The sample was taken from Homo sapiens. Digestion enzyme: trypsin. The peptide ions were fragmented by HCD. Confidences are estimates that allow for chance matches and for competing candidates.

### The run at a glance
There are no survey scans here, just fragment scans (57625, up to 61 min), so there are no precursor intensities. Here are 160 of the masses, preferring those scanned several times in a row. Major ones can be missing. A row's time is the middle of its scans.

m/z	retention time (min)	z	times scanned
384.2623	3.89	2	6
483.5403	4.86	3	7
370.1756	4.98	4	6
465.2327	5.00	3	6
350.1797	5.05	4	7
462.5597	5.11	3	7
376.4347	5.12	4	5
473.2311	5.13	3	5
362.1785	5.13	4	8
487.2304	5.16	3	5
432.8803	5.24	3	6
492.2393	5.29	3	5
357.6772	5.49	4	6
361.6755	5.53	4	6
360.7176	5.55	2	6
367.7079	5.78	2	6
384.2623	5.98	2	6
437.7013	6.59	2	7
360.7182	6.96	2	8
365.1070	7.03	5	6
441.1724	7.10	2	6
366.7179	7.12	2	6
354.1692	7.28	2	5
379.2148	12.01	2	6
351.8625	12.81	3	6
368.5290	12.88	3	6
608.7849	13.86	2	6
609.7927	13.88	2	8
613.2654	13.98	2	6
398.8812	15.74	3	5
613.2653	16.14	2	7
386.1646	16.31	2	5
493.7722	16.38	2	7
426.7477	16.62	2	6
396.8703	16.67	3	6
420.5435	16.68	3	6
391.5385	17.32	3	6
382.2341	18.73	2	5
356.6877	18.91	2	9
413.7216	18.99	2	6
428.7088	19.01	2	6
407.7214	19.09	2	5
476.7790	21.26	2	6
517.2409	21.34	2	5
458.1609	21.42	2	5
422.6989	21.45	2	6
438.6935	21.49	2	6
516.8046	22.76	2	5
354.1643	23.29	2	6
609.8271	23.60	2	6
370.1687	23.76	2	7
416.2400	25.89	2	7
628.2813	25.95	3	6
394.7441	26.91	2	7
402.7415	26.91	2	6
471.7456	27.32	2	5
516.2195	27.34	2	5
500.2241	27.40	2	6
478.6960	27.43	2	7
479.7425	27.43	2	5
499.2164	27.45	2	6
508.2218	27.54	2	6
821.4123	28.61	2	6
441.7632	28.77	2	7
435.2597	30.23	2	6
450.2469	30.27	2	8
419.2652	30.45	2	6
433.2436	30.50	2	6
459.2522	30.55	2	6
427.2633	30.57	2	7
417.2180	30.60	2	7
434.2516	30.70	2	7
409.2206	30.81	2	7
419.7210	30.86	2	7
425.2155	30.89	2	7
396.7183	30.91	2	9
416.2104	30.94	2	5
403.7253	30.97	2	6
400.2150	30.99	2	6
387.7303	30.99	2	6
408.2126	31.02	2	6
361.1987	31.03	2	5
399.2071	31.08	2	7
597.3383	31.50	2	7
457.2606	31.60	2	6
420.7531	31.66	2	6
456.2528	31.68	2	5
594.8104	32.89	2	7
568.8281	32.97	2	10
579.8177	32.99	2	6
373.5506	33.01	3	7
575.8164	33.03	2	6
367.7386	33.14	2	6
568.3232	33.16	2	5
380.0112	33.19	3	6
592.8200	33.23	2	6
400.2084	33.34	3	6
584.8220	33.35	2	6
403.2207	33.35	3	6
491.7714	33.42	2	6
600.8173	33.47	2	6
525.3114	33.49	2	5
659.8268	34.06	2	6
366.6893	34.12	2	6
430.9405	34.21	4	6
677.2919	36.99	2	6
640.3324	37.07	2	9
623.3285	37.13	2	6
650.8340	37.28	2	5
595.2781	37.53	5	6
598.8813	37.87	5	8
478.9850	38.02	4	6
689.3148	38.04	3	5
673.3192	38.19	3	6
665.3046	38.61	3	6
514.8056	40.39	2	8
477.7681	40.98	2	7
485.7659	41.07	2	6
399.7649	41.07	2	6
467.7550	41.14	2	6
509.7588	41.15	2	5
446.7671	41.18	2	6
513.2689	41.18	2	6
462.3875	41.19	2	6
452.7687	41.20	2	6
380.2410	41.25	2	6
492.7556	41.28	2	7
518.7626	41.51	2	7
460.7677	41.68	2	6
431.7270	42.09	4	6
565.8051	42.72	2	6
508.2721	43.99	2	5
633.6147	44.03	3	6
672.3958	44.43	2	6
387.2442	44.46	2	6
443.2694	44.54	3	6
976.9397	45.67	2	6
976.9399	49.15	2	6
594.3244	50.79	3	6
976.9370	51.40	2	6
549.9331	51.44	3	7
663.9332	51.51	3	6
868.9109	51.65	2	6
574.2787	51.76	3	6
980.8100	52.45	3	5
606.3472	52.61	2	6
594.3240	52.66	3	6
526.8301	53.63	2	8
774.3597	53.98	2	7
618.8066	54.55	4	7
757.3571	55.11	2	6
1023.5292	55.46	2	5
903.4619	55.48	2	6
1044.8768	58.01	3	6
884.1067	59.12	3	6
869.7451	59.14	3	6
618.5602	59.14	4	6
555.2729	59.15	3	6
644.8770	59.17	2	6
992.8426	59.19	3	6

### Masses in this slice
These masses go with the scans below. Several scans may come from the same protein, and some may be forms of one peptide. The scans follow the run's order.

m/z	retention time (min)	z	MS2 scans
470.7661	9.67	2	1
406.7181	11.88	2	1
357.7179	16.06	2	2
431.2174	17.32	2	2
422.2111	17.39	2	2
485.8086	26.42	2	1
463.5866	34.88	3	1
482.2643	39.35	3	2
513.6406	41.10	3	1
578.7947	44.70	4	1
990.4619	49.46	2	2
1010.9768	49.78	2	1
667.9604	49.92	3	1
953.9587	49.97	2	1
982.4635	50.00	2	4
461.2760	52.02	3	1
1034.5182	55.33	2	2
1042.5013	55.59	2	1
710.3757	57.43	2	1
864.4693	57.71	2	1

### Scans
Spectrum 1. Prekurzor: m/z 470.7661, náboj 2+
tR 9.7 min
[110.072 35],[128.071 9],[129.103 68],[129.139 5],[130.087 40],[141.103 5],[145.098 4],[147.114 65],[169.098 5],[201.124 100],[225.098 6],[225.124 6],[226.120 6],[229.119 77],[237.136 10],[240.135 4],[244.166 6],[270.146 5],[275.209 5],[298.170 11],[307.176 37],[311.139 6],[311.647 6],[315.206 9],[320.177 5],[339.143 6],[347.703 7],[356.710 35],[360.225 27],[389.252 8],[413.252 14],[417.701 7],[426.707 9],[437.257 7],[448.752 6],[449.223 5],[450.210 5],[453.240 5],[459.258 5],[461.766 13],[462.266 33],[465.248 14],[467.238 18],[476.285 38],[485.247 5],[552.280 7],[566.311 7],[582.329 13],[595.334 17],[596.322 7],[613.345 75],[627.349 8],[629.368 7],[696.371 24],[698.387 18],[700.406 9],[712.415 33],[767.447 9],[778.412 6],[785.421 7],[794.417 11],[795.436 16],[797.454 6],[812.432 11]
First choice: DLVHSNKK
Confidence: confident
What each peak is: 201.124 a2, 229.119 b2, 613.345 y5, 129.103 y1-H2O, 147.114 y1, 130.087 y1-NH3, 476.285 y4, 307.176 y5++, 110.072 imm H, 356.710 y6++, 712.415 y6, 467.238 internal HSNK, 595.334 y5-H2O, 465.248 b4, 413.252 y7++, 461.766 precursor-H2O++, 794.417 b7, 298.170 y5-H2O++, 237.136 internal VH, 389.252 y3, 596.322 y5-NH3, 552.280 b5, 347.703 y6-H2O++, 339.143 internal HSN, 225.098 internal HS, 275.209 y2, 459.258 y4-NH3

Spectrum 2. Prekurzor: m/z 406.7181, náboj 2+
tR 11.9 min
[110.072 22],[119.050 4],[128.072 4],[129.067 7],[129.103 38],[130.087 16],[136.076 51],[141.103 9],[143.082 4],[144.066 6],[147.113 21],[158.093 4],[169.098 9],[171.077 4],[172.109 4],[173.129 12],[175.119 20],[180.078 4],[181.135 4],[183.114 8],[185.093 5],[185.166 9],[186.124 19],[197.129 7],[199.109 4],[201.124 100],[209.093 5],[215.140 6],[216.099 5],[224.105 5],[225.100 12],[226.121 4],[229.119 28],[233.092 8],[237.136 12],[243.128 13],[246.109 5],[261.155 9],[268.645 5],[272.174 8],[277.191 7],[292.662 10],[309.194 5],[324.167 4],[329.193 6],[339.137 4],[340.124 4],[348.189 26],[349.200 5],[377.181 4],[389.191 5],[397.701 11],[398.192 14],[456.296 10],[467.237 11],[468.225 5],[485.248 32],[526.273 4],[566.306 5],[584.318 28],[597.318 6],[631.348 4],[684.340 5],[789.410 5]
Relative to scan 1, this peptide measures about 128.10 Da lighter. Recurring here: scan 1's b2 and y1. Shifted by that mass, divided by the ion's charge: scan 1's y3 to 261.155 (y2 here), y4 to 348.189 (y3 here), y5 to 485.248 (y4 here), y5++ to 243.128 (y4++ here), y6 to 584.318 (y5 here).
First choice: DLVHSNK
Confidence: confident
What each peak is: 201.124 a2, 129.103 y1-H2O, 485.248 y4, 584.318 y5, 229.119 b2, 348.189 y3, 110.072 imm H, 147.113 y1, 130.087 y1-NH3, 243.128 y4++, 237.136 internal VH, 225.100 internal HS, 467.237 y4-H2O, 292.662 y5++, 261.155 y2, 349.200 y6++, 468.225 y4-NH3, 566.306 y5-H2O, 324.167 internal VHS

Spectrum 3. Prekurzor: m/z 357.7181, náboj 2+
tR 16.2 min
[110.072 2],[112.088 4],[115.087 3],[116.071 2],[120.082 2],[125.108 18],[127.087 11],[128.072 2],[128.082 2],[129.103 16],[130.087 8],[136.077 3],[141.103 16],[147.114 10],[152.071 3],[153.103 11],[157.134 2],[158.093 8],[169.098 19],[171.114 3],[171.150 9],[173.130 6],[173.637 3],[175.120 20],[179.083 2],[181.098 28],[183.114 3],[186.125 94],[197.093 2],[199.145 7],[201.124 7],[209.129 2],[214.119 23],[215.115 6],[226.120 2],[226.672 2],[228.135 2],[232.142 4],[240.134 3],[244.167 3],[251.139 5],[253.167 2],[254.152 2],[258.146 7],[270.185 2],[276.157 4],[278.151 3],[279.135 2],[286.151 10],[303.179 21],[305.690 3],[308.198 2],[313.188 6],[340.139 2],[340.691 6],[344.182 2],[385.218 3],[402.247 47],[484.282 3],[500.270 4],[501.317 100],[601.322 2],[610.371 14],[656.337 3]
First choice: NVVVAGR
Confidence: confident
What each peak is: 501.317 y5, 186.125 a2, 402.247 y4, 214.119 b2, 303.179 y3, 175.120 y1, 286.151 y3-NH3, 171.150 internal VV-CO, 158.093 y1-NH3, 199.145 internal VV, 215.115 y2-NH3, 313.188 b3, 112.088 imm R-NH3, 232.142 y2, 385.218 y4-NH3, 171.114 internal VA, 228.135 internal VAG, 197.093 b2-NH3

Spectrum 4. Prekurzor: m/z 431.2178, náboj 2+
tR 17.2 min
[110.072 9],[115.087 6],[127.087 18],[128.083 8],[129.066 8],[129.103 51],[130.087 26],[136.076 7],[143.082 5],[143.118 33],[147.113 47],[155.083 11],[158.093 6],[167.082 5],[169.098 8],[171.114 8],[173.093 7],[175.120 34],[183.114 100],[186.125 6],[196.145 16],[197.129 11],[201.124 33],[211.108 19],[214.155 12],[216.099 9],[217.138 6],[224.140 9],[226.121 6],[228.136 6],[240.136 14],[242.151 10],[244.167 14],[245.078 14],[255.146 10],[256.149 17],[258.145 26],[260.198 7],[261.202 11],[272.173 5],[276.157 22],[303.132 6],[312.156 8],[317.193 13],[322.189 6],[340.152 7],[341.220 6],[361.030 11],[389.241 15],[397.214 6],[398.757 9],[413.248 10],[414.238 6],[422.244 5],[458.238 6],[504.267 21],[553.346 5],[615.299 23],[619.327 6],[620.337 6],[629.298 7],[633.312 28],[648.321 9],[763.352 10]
First choice: EVEDIEK
Confidence: confident
What each peak is: 129.103 y1-H2O, 147.113 y1, 201.124 a2, 633.312 y5, 258.145 y2-H2O, 130.087 y1-NH3, 615.299 y5-H2O, 276.157 y2, 504.267 y4, 211.108 b2-H2O, 389.241 y3, 340.152 b3-H2O

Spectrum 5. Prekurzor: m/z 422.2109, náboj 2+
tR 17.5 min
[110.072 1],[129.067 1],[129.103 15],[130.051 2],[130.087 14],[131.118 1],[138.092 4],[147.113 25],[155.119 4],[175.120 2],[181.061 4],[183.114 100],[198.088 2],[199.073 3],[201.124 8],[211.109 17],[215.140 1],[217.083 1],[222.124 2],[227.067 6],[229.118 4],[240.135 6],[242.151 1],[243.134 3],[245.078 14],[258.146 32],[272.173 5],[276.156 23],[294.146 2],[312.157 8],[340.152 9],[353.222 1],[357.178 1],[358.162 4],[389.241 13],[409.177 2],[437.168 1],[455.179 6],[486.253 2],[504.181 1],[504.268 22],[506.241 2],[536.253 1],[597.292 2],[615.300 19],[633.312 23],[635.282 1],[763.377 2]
Compared with scan 4, the neutral mass is about 18.01 Da lighter. Recurring here: that scan's y1, y2 and y3. Moved by the same mass: that scan's y4 to 486.253, y5 to 615.300.
First choice: EVED(-h2o)IEK
Confidence: possible
Lower-ranked matches: EVE(-h2o)DIEK (unlikely)
Localization is not certain.
What each peak is (best match): 258.146 y2-H2O, 147.113 y1, 276.156 y2, 615.300 y5, 211.109 b2-H2O, 129.103 y1-H2O, 130.087 y1-NH3, 389.241 y3, 340.152 b3-H2O, 201.124 a2, 227.067 internal ED(-h2o), 455.179 b4, 358.162 b3, 229.118 b2, 243.134 internal IE, 199.073 internal ED(-h2o)-CO, 597.292 y5-H2O, 486.253 y4, 215.140 internal IE-CO, 437.168 b4-H2O

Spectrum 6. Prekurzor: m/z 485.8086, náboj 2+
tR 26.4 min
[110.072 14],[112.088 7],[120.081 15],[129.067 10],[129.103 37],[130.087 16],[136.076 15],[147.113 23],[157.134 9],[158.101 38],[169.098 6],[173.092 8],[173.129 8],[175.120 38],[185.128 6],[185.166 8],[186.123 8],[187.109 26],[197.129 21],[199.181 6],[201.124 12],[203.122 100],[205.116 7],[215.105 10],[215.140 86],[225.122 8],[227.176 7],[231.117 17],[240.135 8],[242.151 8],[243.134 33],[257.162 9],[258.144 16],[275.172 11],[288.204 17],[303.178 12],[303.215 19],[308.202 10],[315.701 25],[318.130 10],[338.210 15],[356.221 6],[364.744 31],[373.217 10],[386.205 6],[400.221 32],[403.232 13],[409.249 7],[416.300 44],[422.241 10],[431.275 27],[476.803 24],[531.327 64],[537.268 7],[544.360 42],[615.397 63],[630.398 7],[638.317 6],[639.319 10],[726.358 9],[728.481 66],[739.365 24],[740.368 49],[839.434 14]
First choice: EILALKQR
Confidence: confident
What each peak is: 215.140 a2, 728.481 y6, 615.397 y5, 544.360 y4, 175.120 y1, 243.134 b2, 364.744 y6++, 431.275 y3, 476.803 precursor-H2O++, 338.210 b3-H2O, 303.178 y2, 308.202 y5++, 225.122 b2-H2O, 112.088 imm R-NH3, 409.249 b4-H2O, 356.221 b3

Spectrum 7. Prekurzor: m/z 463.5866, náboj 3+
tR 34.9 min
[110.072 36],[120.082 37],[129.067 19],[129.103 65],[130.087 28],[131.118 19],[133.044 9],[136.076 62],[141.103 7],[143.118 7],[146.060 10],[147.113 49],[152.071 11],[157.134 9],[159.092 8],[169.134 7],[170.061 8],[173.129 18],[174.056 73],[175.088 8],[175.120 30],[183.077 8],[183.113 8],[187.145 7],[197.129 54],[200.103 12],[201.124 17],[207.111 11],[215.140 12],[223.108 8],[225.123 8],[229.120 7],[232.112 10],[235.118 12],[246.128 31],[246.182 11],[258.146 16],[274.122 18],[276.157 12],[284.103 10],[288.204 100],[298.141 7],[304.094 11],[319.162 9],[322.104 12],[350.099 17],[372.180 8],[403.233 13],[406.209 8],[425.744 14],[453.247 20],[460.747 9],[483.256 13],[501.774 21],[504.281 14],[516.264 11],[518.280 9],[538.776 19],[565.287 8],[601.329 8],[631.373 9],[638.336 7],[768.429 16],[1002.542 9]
First choice: LC(cam)LPHHILEEK
Confidence: confident
What each peak is: 129.103 y1-H2O, 147.113 y1, 110.072 imm H, 246.128 a2, 130.087 y1-NH3, 501.774 y8++, 453.247 y7++, 274.122 b2, 768.429 y6, 258.146 y2-H2O, 276.157 y2, 631.373 y5, 1002.542 y8, 133.044 imm C(cam), 518.280 y4, 372.180 internal PHH, 638.336 y10++

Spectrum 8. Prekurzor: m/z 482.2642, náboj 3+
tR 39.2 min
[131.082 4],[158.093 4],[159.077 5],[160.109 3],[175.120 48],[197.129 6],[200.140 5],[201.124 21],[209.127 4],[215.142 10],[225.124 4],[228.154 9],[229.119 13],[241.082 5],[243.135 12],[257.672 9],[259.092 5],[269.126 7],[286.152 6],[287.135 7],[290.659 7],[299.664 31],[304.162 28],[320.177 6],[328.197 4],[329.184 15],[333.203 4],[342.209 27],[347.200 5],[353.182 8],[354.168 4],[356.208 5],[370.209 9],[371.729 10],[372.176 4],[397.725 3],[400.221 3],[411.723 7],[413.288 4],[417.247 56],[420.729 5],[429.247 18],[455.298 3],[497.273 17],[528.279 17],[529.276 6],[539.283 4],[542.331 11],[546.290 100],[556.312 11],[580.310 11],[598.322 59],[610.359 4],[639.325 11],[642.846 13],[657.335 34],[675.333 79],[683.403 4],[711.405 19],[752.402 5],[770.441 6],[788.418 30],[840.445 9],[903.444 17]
First choice: ELWARLEELER selected as M+1
Confidence: probable
What each peak is: 546.290 y4, 675.333 y5, 417.247 y3, 175.120 y1, 788.418 y6, 304.162 y2, 528.279 y4-H2O, 243.135 b2, 639.325 b5-NH3, 215.142 a2, 287.135 y2-NH3, 286.152 y2-H2O, 241.082 internal EE-H2O, 259.092 internal EE, 158.093 y1-NH3, 209.127 y3++, 354.168 internal LEE-H2O, 372.176 internal LEE, 225.124 b2-H2O, 400.221 y3-NH3

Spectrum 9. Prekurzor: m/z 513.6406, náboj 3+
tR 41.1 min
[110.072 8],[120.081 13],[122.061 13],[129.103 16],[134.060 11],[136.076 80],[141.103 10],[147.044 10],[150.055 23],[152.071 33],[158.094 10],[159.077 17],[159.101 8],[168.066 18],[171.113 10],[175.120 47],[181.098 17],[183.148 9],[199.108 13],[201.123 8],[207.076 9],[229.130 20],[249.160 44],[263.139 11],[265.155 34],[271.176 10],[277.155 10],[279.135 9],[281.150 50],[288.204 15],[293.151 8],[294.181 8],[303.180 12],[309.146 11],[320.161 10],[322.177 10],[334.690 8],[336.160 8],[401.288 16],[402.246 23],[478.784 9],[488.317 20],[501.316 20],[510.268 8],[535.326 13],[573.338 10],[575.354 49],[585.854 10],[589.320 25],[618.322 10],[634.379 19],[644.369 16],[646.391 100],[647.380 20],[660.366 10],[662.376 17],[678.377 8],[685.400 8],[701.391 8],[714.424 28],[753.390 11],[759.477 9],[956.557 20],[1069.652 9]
Compared with scan 3, the neutral mass is about 824.48 Da heavier. Recurring here: that scan's y1, y3, y4 and y5.
First choice: TGIPTLGK(cam)NVVVAGR
Confidence: likely
What each peak is: 175.120 y1, 714.424 y7, 402.246 y4, 501.316 y5, 956.557 y9, 634.379 y12++, 159.077 b2, 535.326 y10++, 303.180 y3, 585.854 y11++, 158.094 y1-NH3, 478.784 y9++, 1069.652 y10

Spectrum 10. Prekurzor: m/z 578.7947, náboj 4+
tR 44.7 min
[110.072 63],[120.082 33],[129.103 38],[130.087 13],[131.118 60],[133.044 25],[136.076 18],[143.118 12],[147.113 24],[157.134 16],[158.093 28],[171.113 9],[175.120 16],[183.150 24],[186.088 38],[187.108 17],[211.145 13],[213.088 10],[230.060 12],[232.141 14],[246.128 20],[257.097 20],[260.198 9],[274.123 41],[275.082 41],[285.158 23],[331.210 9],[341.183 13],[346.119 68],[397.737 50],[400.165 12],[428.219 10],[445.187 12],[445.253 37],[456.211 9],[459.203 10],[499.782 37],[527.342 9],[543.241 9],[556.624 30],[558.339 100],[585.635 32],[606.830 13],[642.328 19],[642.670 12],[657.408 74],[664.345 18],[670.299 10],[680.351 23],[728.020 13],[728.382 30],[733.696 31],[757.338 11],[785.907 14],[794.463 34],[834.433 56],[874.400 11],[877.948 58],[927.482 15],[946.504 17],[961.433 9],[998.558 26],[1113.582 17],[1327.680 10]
First choice: IC(cam)NAVSPDKDVDGFHVINVGR
Confidence: confident
What each peak is: 558.339 y5, 657.408 y6, 346.119 internal C(cam)NA, 110.072 imm H, 877.948 y16++, 834.433 y15++, 397.737 y7++, 274.123 b2, 275.082 internal C(cam)N, 186.088 internal NA, 499.782 y9++, 445.253 y4, 794.463 y7, 120.082 imm F, 585.635 y16+++, 733.696 y20+++, 556.624 y15+++, 158.093 y1-NH3, 998.558 y9, 133.044 imm C(cam), 285.158 internal NAV, 680.351 y19+++, 246.128 a2, 664.345 y12++, 1113.582 y10, 187.108 internal VS, 175.120 y1, 927.482 y17++, 232.141 y2, 785.907 y14++, 606.830 y11++, 341.183 internal PDK, 143.118 internal AV-CO, 445.187 internal C(cam)NAV, 213.088 internal PD, 459.203 b4, 1327.680 y12, 428.219 internal SPDK, 171.113 internal AV, 456.211 internal PDKD, 331.210 y3

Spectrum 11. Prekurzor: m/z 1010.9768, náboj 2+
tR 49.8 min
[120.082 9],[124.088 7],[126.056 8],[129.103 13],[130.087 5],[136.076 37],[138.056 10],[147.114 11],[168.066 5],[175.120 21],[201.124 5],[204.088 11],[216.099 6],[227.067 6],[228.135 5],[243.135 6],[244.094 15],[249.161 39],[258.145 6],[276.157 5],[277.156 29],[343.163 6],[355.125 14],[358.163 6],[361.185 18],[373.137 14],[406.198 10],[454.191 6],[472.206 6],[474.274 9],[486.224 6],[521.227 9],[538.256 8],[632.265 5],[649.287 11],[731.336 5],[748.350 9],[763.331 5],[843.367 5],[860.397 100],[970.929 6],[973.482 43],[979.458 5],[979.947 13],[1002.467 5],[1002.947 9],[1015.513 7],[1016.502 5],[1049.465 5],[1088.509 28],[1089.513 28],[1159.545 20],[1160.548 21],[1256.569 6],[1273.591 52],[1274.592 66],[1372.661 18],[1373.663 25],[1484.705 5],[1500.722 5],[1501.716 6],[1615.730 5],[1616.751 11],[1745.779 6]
First choice: YLEDQVNADLPC(cam)EIE(cam)R
Confidence: probable
What each peak is: 860.397 y6, 1274.592 y10 isotope, 1273.591 y10, 973.482 y7, 249.161 a2, 136.076 imm Y, 277.156 b2, 1089.513 y8 isotope, 1088.509 y8, 1373.663 y11 isotope, 175.120 y1, 1160.548 y9 isotope, 1159.545 y9, 1372.661 y11, 361.185 y2, 244.094 internal DQ, 355.125 internal EDQ-H2O, 373.137 internal EDQ, 649.287 b5, 406.198 b3, 521.227 b4, 748.350 b6, 474.274 y3, 343.163 internal DQV, 243.135 internal LE, 358.163 internal LED, 1501.716 y12 isotope, 1256.569 y10-NH3, 486.224 internal LEDQ, 216.099 internal DQ-CO, 472.206 internal EDQV, 1002.467 precursor-NH3++, 228.135 internal QV, 843.367 y6-NH3, 632.265 b5-NH3, 1500.722 y12

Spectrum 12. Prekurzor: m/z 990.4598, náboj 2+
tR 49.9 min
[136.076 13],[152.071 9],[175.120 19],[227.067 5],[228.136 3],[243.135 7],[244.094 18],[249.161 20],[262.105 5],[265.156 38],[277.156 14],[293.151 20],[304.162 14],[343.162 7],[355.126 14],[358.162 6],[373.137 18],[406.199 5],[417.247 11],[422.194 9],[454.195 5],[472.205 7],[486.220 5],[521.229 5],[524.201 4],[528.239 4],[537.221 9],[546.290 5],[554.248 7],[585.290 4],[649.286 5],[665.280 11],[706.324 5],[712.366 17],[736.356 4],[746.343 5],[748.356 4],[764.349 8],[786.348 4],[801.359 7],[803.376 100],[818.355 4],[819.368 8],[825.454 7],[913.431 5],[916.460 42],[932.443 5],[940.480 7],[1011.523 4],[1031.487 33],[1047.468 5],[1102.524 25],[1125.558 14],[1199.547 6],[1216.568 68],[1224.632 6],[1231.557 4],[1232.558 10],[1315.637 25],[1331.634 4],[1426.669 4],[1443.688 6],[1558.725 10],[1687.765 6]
First choice: none found

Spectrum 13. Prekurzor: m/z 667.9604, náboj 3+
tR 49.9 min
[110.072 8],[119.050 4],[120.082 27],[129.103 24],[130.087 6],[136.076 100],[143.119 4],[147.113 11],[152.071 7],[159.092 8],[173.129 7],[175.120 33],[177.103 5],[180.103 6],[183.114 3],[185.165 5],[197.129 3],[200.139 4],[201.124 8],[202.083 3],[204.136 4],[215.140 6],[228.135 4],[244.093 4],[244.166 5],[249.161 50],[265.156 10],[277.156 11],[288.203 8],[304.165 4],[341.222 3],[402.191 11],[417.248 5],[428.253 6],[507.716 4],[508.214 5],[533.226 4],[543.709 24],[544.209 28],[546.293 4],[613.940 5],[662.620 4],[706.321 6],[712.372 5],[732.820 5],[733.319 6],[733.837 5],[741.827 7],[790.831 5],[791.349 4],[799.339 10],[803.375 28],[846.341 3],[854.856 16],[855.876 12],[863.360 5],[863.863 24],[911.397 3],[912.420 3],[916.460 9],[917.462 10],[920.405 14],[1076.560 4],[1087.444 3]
First choice: YLEDQVNADLPC(cam)EIER + a calcium ion in place of two protons (+37.947 Da) (site open)
Confidence: probable
What each peak is: 136.076 imm Y, 249.161 a2, 175.120 y1, 803.375 y6, 277.156 b2, 402.191 y6++, 917.462 y7 isotope, 916.460 y7, 706.321 y5, 417.248 y3, 863.360 y14++, 244.093 internal DQ, 546.293 y4, 228.135 internal QV, 304.165 y2, 200.139 internal QV-CO, 911.397 y15-NH3++

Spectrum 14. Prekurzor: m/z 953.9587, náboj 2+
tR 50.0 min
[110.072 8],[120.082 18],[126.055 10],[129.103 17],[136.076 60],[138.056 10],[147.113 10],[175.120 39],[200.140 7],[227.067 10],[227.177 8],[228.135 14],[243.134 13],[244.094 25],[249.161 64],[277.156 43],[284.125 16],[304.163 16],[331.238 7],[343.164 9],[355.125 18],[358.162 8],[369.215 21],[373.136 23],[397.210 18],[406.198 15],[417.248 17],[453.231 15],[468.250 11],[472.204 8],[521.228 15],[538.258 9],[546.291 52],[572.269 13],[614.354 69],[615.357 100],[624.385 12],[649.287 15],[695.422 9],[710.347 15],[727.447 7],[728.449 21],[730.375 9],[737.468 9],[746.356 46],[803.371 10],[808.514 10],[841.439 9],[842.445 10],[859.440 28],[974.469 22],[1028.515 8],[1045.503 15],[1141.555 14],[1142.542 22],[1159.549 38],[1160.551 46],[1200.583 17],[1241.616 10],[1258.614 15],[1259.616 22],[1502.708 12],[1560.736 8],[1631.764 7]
Relative to scan 11, this peptide measures about 114.04 Da lighter. Recurring here: scan 11's b2, b3, b4, b5 and y1. Moved by the same mass: scan 11's y6 to 746.356, y7 to 859.440, y8 to 974.469, y9 to 1045.503, y10 to 1159.549.
First choice: YLEDQVNADLPCEIER
Confidence: probable
What each peak is: 249.161 a2, 136.076 imm Y, 546.291 y4, 746.356 y6, 1160.551 y10 isotope, 277.156 b2, 175.120 y1, 1159.549 y10, 859.440 y7, 373.136 internal EDQ, 974.469 y8, 1259.616 b11 isotope, 355.125 internal EDQ-H2O, 397.210 internal ADLP, 417.248 y3, 304.163 y2, 406.198 b3, 1045.503 y9, 649.287 b5, 1258.614 b11, 521.228 b4, 343.164 internal DQV, 472.204 internal EDQV, 358.162 internal LED

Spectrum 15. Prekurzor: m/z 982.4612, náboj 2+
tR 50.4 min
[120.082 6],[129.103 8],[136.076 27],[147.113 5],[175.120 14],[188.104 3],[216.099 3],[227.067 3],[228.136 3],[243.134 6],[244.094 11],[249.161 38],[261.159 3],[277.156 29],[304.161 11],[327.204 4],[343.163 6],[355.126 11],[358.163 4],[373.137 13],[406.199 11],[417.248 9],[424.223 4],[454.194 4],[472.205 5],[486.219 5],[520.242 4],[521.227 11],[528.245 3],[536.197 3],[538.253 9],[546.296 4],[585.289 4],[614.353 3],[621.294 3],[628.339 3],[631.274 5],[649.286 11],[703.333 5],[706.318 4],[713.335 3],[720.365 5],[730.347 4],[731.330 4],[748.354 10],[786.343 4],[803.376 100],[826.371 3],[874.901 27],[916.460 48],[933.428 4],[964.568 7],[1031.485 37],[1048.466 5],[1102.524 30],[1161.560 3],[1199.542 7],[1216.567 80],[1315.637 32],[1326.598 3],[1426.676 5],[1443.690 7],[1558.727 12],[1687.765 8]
Against scan 14, the neutral mass is about 57.00 Da heavier. The peaks in common include that scan's b2, b3, b4, b5, y1, y2, y3 and y4. Shifted by that mass: scan 14's y6 to 803.376, y7 to 916.460, y8 to 1031.485, y9 to 1102.524, y10 to 1216.567.
First choice: YLEDQVNADLPC(cam)EIER
Confidence: confident
What each peak is: 803.376 y6, 1216.567 y10, 916.460 y7, 249.161 a2, 1031.485 y8, 1315.637 y11, 1102.524 y9, 277.156 b2, 136.076 imm Y, 175.120 y1, 373.137 internal EDQ, 1558.727 y13, 244.094 internal DQ, 406.199 b3, 355.126 internal EDQ-H2O, 649.286 b5, 521.227 b4, 304.161 y2, 748.354 b6, 417.248 y3, 1687.765 y14, 1443.690 y12, 1199.542 y10-NH3, 243.134 internal LE, 343.163 internal DQV, 1426.676 y12-NH3, 472.205 internal EDQV, 720.365 a6, 1048.466 b9, 486.219 internal LEDQ, 631.274 b5-H2O, 730.347 b6-H2O, 731.330 b6-NH3, 706.318 y5, 358.163 internal LED, 933.428 b8, 546.296 y4, 786.343 y6-NH3, 216.099 internal DQ-CO, 228.136 internal QV, 621.294 a5

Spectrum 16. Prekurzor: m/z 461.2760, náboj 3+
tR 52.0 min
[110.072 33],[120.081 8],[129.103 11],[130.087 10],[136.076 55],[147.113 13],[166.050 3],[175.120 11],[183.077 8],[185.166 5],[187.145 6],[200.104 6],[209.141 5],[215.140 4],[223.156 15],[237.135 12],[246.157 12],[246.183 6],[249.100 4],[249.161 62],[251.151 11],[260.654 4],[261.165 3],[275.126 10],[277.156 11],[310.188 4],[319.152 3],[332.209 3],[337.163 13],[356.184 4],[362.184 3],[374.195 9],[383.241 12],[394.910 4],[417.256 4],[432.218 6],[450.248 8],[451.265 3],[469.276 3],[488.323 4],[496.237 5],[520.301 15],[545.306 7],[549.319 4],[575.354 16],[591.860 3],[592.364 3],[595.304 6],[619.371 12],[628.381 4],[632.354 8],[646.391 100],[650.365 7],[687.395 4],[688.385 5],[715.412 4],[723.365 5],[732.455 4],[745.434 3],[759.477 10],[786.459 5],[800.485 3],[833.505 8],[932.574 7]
First choice: AQHIVTIVHHVK
Confidence: confident
What each peak is: 110.072 imm H, 520.301 y4, 337.163 b3, 147.113 y1, 619.371 y5, 383.241 y3, 129.103 y1-H2O, 130.087 y1-NH3, 374.195 internal VHH, 450.248 b4, 183.077 b2-NH3, 632.354 b6-H2O, 833.505 y7, 650.365 b6, 932.574 y8, 200.104 b2, 246.183 y2, 549.319 b5, 310.188 y5++, 260.654 y4++, 732.455 y6, 394.910 y10+++, 417.256 y7++, 592.364 y10++ isotope, 451.265 internal HIVT, 591.860 y10++, 745.434 b7-H2O, 319.152 b3-H2O

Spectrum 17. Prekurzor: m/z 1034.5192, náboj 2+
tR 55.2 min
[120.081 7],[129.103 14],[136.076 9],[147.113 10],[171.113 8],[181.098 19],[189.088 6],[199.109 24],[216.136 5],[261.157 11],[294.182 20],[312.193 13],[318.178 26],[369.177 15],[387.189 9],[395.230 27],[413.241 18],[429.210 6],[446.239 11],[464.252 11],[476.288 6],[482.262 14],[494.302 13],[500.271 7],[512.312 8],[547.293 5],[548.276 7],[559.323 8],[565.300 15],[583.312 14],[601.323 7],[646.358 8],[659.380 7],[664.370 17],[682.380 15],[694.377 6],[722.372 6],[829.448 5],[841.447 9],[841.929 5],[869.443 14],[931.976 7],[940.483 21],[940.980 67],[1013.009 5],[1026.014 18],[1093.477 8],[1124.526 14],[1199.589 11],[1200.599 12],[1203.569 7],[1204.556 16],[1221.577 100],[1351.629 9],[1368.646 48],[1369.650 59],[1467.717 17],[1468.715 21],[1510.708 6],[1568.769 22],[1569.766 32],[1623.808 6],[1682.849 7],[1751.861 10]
First choice: STPTLTVFPPSTEELQGNK + a sodium ion in place of a proton (+21.982 Da) (site open)
Confidence: probable
What each peak is: 1221.577 y11, 1369.650 y12 isotope, 1368.646 y12, 1569.766 y14 isotope, 318.178 y3, 199.109 internal TP, 1568.769 y14, 1468.715 y13 isotope, 940.483 y17++, 294.182 internal PTL-H2O, 181.098 internal TP-H2O, 1026.014 precursor-NH3++, 413.241 internal TPTL, 1467.717 y13, 1204.556 y11-NH3, 369.177 b4-H2O, 682.380 b7-H2O, 482.262 b5-H2O, 129.103 y1-H2O, 1124.526 y10, 583.312 b6-H2O, 312.193 internal PTL, 261.157 y2, 446.239 y4, 147.113 y1, 1351.629 y12-NH3, 387.189 b4, 171.113 internal TP-CO, 512.312 internal PTLTV, 559.323 y5, 659.380 internal PTLTVF, 601.323 b6, 1203.569 y11-H2O, 120.081 imm F, 500.271 b5, 429.210 y4-NH3, 189.088 b2, 829.448 b8-H2O

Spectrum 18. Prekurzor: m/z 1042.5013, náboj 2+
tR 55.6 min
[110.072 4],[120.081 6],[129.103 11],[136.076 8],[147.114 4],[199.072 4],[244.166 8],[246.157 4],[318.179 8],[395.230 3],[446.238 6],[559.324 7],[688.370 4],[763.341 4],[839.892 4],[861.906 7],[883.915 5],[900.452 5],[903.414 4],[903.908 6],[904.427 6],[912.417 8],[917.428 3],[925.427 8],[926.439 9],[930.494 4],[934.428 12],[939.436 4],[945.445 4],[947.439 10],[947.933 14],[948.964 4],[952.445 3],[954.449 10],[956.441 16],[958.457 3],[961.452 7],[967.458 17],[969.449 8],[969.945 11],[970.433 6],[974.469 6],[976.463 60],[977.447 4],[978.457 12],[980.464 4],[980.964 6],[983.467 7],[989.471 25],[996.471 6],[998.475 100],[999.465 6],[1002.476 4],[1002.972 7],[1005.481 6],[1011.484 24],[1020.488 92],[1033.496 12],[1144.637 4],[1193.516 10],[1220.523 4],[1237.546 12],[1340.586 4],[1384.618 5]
First choice: STPTLTVFPPSTEELQGNK plus a calcium ion in place of two protons (+37.947 Da), site not determined
Confidence: possible
What each peak is: 1237.546 y11, 1033.496 precursor-H2O++, 129.103 y1-H2O, 318.179 y3, 559.324 y5, 120.081 imm F, 446.238 y4, 1384.618 y12, 688.370 y6, 147.114 y1, 1220.523 y11-NH3

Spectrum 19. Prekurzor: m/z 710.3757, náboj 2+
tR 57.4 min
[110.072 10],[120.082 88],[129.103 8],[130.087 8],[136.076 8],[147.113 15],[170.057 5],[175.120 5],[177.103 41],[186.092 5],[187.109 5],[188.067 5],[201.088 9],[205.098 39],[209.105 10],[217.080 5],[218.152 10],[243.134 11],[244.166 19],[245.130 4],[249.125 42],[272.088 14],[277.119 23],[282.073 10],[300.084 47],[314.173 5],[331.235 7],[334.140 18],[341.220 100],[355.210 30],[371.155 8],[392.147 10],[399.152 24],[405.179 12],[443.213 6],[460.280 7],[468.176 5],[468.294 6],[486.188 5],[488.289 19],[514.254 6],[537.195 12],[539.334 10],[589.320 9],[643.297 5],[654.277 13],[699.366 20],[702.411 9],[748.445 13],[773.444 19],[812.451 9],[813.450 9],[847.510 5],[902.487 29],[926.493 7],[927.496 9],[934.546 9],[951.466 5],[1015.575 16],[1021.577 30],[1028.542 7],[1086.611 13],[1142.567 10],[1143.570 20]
First choice: GFEALEALEEALK
Confidence: confident
What each peak is: 120.082 imm F, 177.103 a2, 205.098 b2, 902.487 y8, 773.444 y7, 334.140 b3, 1015.575 y9, 147.113 y1, 1086.611 y10, 405.179 b4, 589.320 y5, 702.411 y6, 129.103 y1-H2O, 130.087 y1-NH3, 460.280 y4, 331.235 y3, 443.213 internal EALE, 314.173 internal EAL

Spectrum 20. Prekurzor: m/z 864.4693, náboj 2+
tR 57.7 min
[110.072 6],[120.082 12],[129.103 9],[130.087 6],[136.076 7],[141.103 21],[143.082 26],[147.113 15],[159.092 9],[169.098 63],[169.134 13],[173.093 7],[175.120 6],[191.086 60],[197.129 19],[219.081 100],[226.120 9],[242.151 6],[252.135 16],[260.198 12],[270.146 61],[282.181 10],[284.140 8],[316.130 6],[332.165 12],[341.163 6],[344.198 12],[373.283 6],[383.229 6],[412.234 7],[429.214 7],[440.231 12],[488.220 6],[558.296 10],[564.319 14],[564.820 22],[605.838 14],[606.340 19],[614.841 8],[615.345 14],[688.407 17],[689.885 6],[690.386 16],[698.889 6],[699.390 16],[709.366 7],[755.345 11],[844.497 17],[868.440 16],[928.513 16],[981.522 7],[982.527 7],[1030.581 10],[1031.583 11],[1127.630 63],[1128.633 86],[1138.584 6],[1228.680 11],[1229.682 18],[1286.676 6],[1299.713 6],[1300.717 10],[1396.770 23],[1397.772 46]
First choice: SMLPATPWGVWEIIK
Confidence: confident
What each peak is: 219.081 b2, 1128.633 y9 isotope, 1127.630 y9, 270.146 internal PAT, 191.086 a2, 1396.770 y12, 606.340 y10-H2O++ isotope, 844.497 y7, 688.407 y5, 252.135 internal PAT-H2O, 147.113 y1, 564.319 y9++, 605.838 y10-H2O++, 332.165 b3, 440.231 internal PWGV, 260.198 y2, 1031.583 y8 isotope, 1228.680 y10, 282.181 internal LPA, 1030.581 y8, 1300.717 y11 isotope, 129.103 y1-H2O, 159.092 imm W, 614.841 y10++, 429.214 b4, 1299.713 y11, 130.087 y1-NH3, 341.163 internal PWG, 373.283 y3, 689.885 y12-H2O++, 698.889 y12++, 383.229 internal LPAT

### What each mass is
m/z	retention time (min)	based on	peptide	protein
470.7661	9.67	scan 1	DLVHSNKK	THRAP3
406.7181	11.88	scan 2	DLVHSNK	THRAP3
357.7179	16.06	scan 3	NVVVAGR	MTHFD2 (or a close relative)
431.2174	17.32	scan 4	EVEDIEK	PCK1
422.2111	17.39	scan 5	EVED(-h2o)IEK (site uncertain)	PCK1
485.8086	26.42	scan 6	EILALKQR	PCK1
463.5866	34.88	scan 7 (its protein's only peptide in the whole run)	LC(cam)LPHHILEEK	LRCH1 (rests on one peptide)
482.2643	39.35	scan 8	ELWARLEELER selected as M+1	-
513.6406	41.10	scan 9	TGIPTLGK(cam)NVVVAGR (uncertain)	MTHFD2, if the peptide is right
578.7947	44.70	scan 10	IC(cam)NAVSPDKDVDGFHVINVGR	MTHFD2
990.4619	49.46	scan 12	not assigned	-
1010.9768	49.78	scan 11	YLEDQVNADLPC(cam)EIE(cam)R	PCK1
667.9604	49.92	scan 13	YLEDQVNADLPC(cam)EIER plus a calcium ion in place of two protons (+37.947 Da), site not determined	PCK1
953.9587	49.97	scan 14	YLEDQVNADLPCEIER	PCK1
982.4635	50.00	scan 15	YLEDQVNADLPC(cam)EIER	PCK1
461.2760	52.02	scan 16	AQHIVTIVHHVK	THRAP3
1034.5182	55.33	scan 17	STPTLTVFPPSTEELQGNK plus a sodium ion in place of a proton (+21.982 Da), site not determined	-
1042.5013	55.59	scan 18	STPTLTVFPPSTEELQGNK + a calcium ion in place of two protons (+37.947 Da) (site open) (only a guess)	-
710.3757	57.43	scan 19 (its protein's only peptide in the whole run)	GFEALEALEEALK	PARP3 (rests on one peptide)
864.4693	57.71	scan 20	SMLPATPWGVWEIIK	MTHFD2

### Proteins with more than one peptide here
- Scans 1, 2 and 16: 3 peptides of Thyroid hormone receptor-associated protein 3 (THRAP3, Q9Y2W1). These scans cover residues 596-603 and 628-639 of its 955 residues.
- Scans 3, 10 and 20: 3 peptides of Bifunctional methylenetetrahydrofolate dehydrogenase/cyclohydrolase, mitochondrial (MTHFD2, P13995). These scans cover residues 144-164, 171-185 and 195-201 of its 350 residues. 1 of the peptides could also come from a close relative. Scan 9 may belong here too.
- Scans 4, 5, 6, 11, 13, 14 and 15: 3 peptides of Phosphoenolpyruvate carboxykinase, cytosolic [GTP] (PCK1, P35558). These scans cover residues 588-618 of its 622 residues.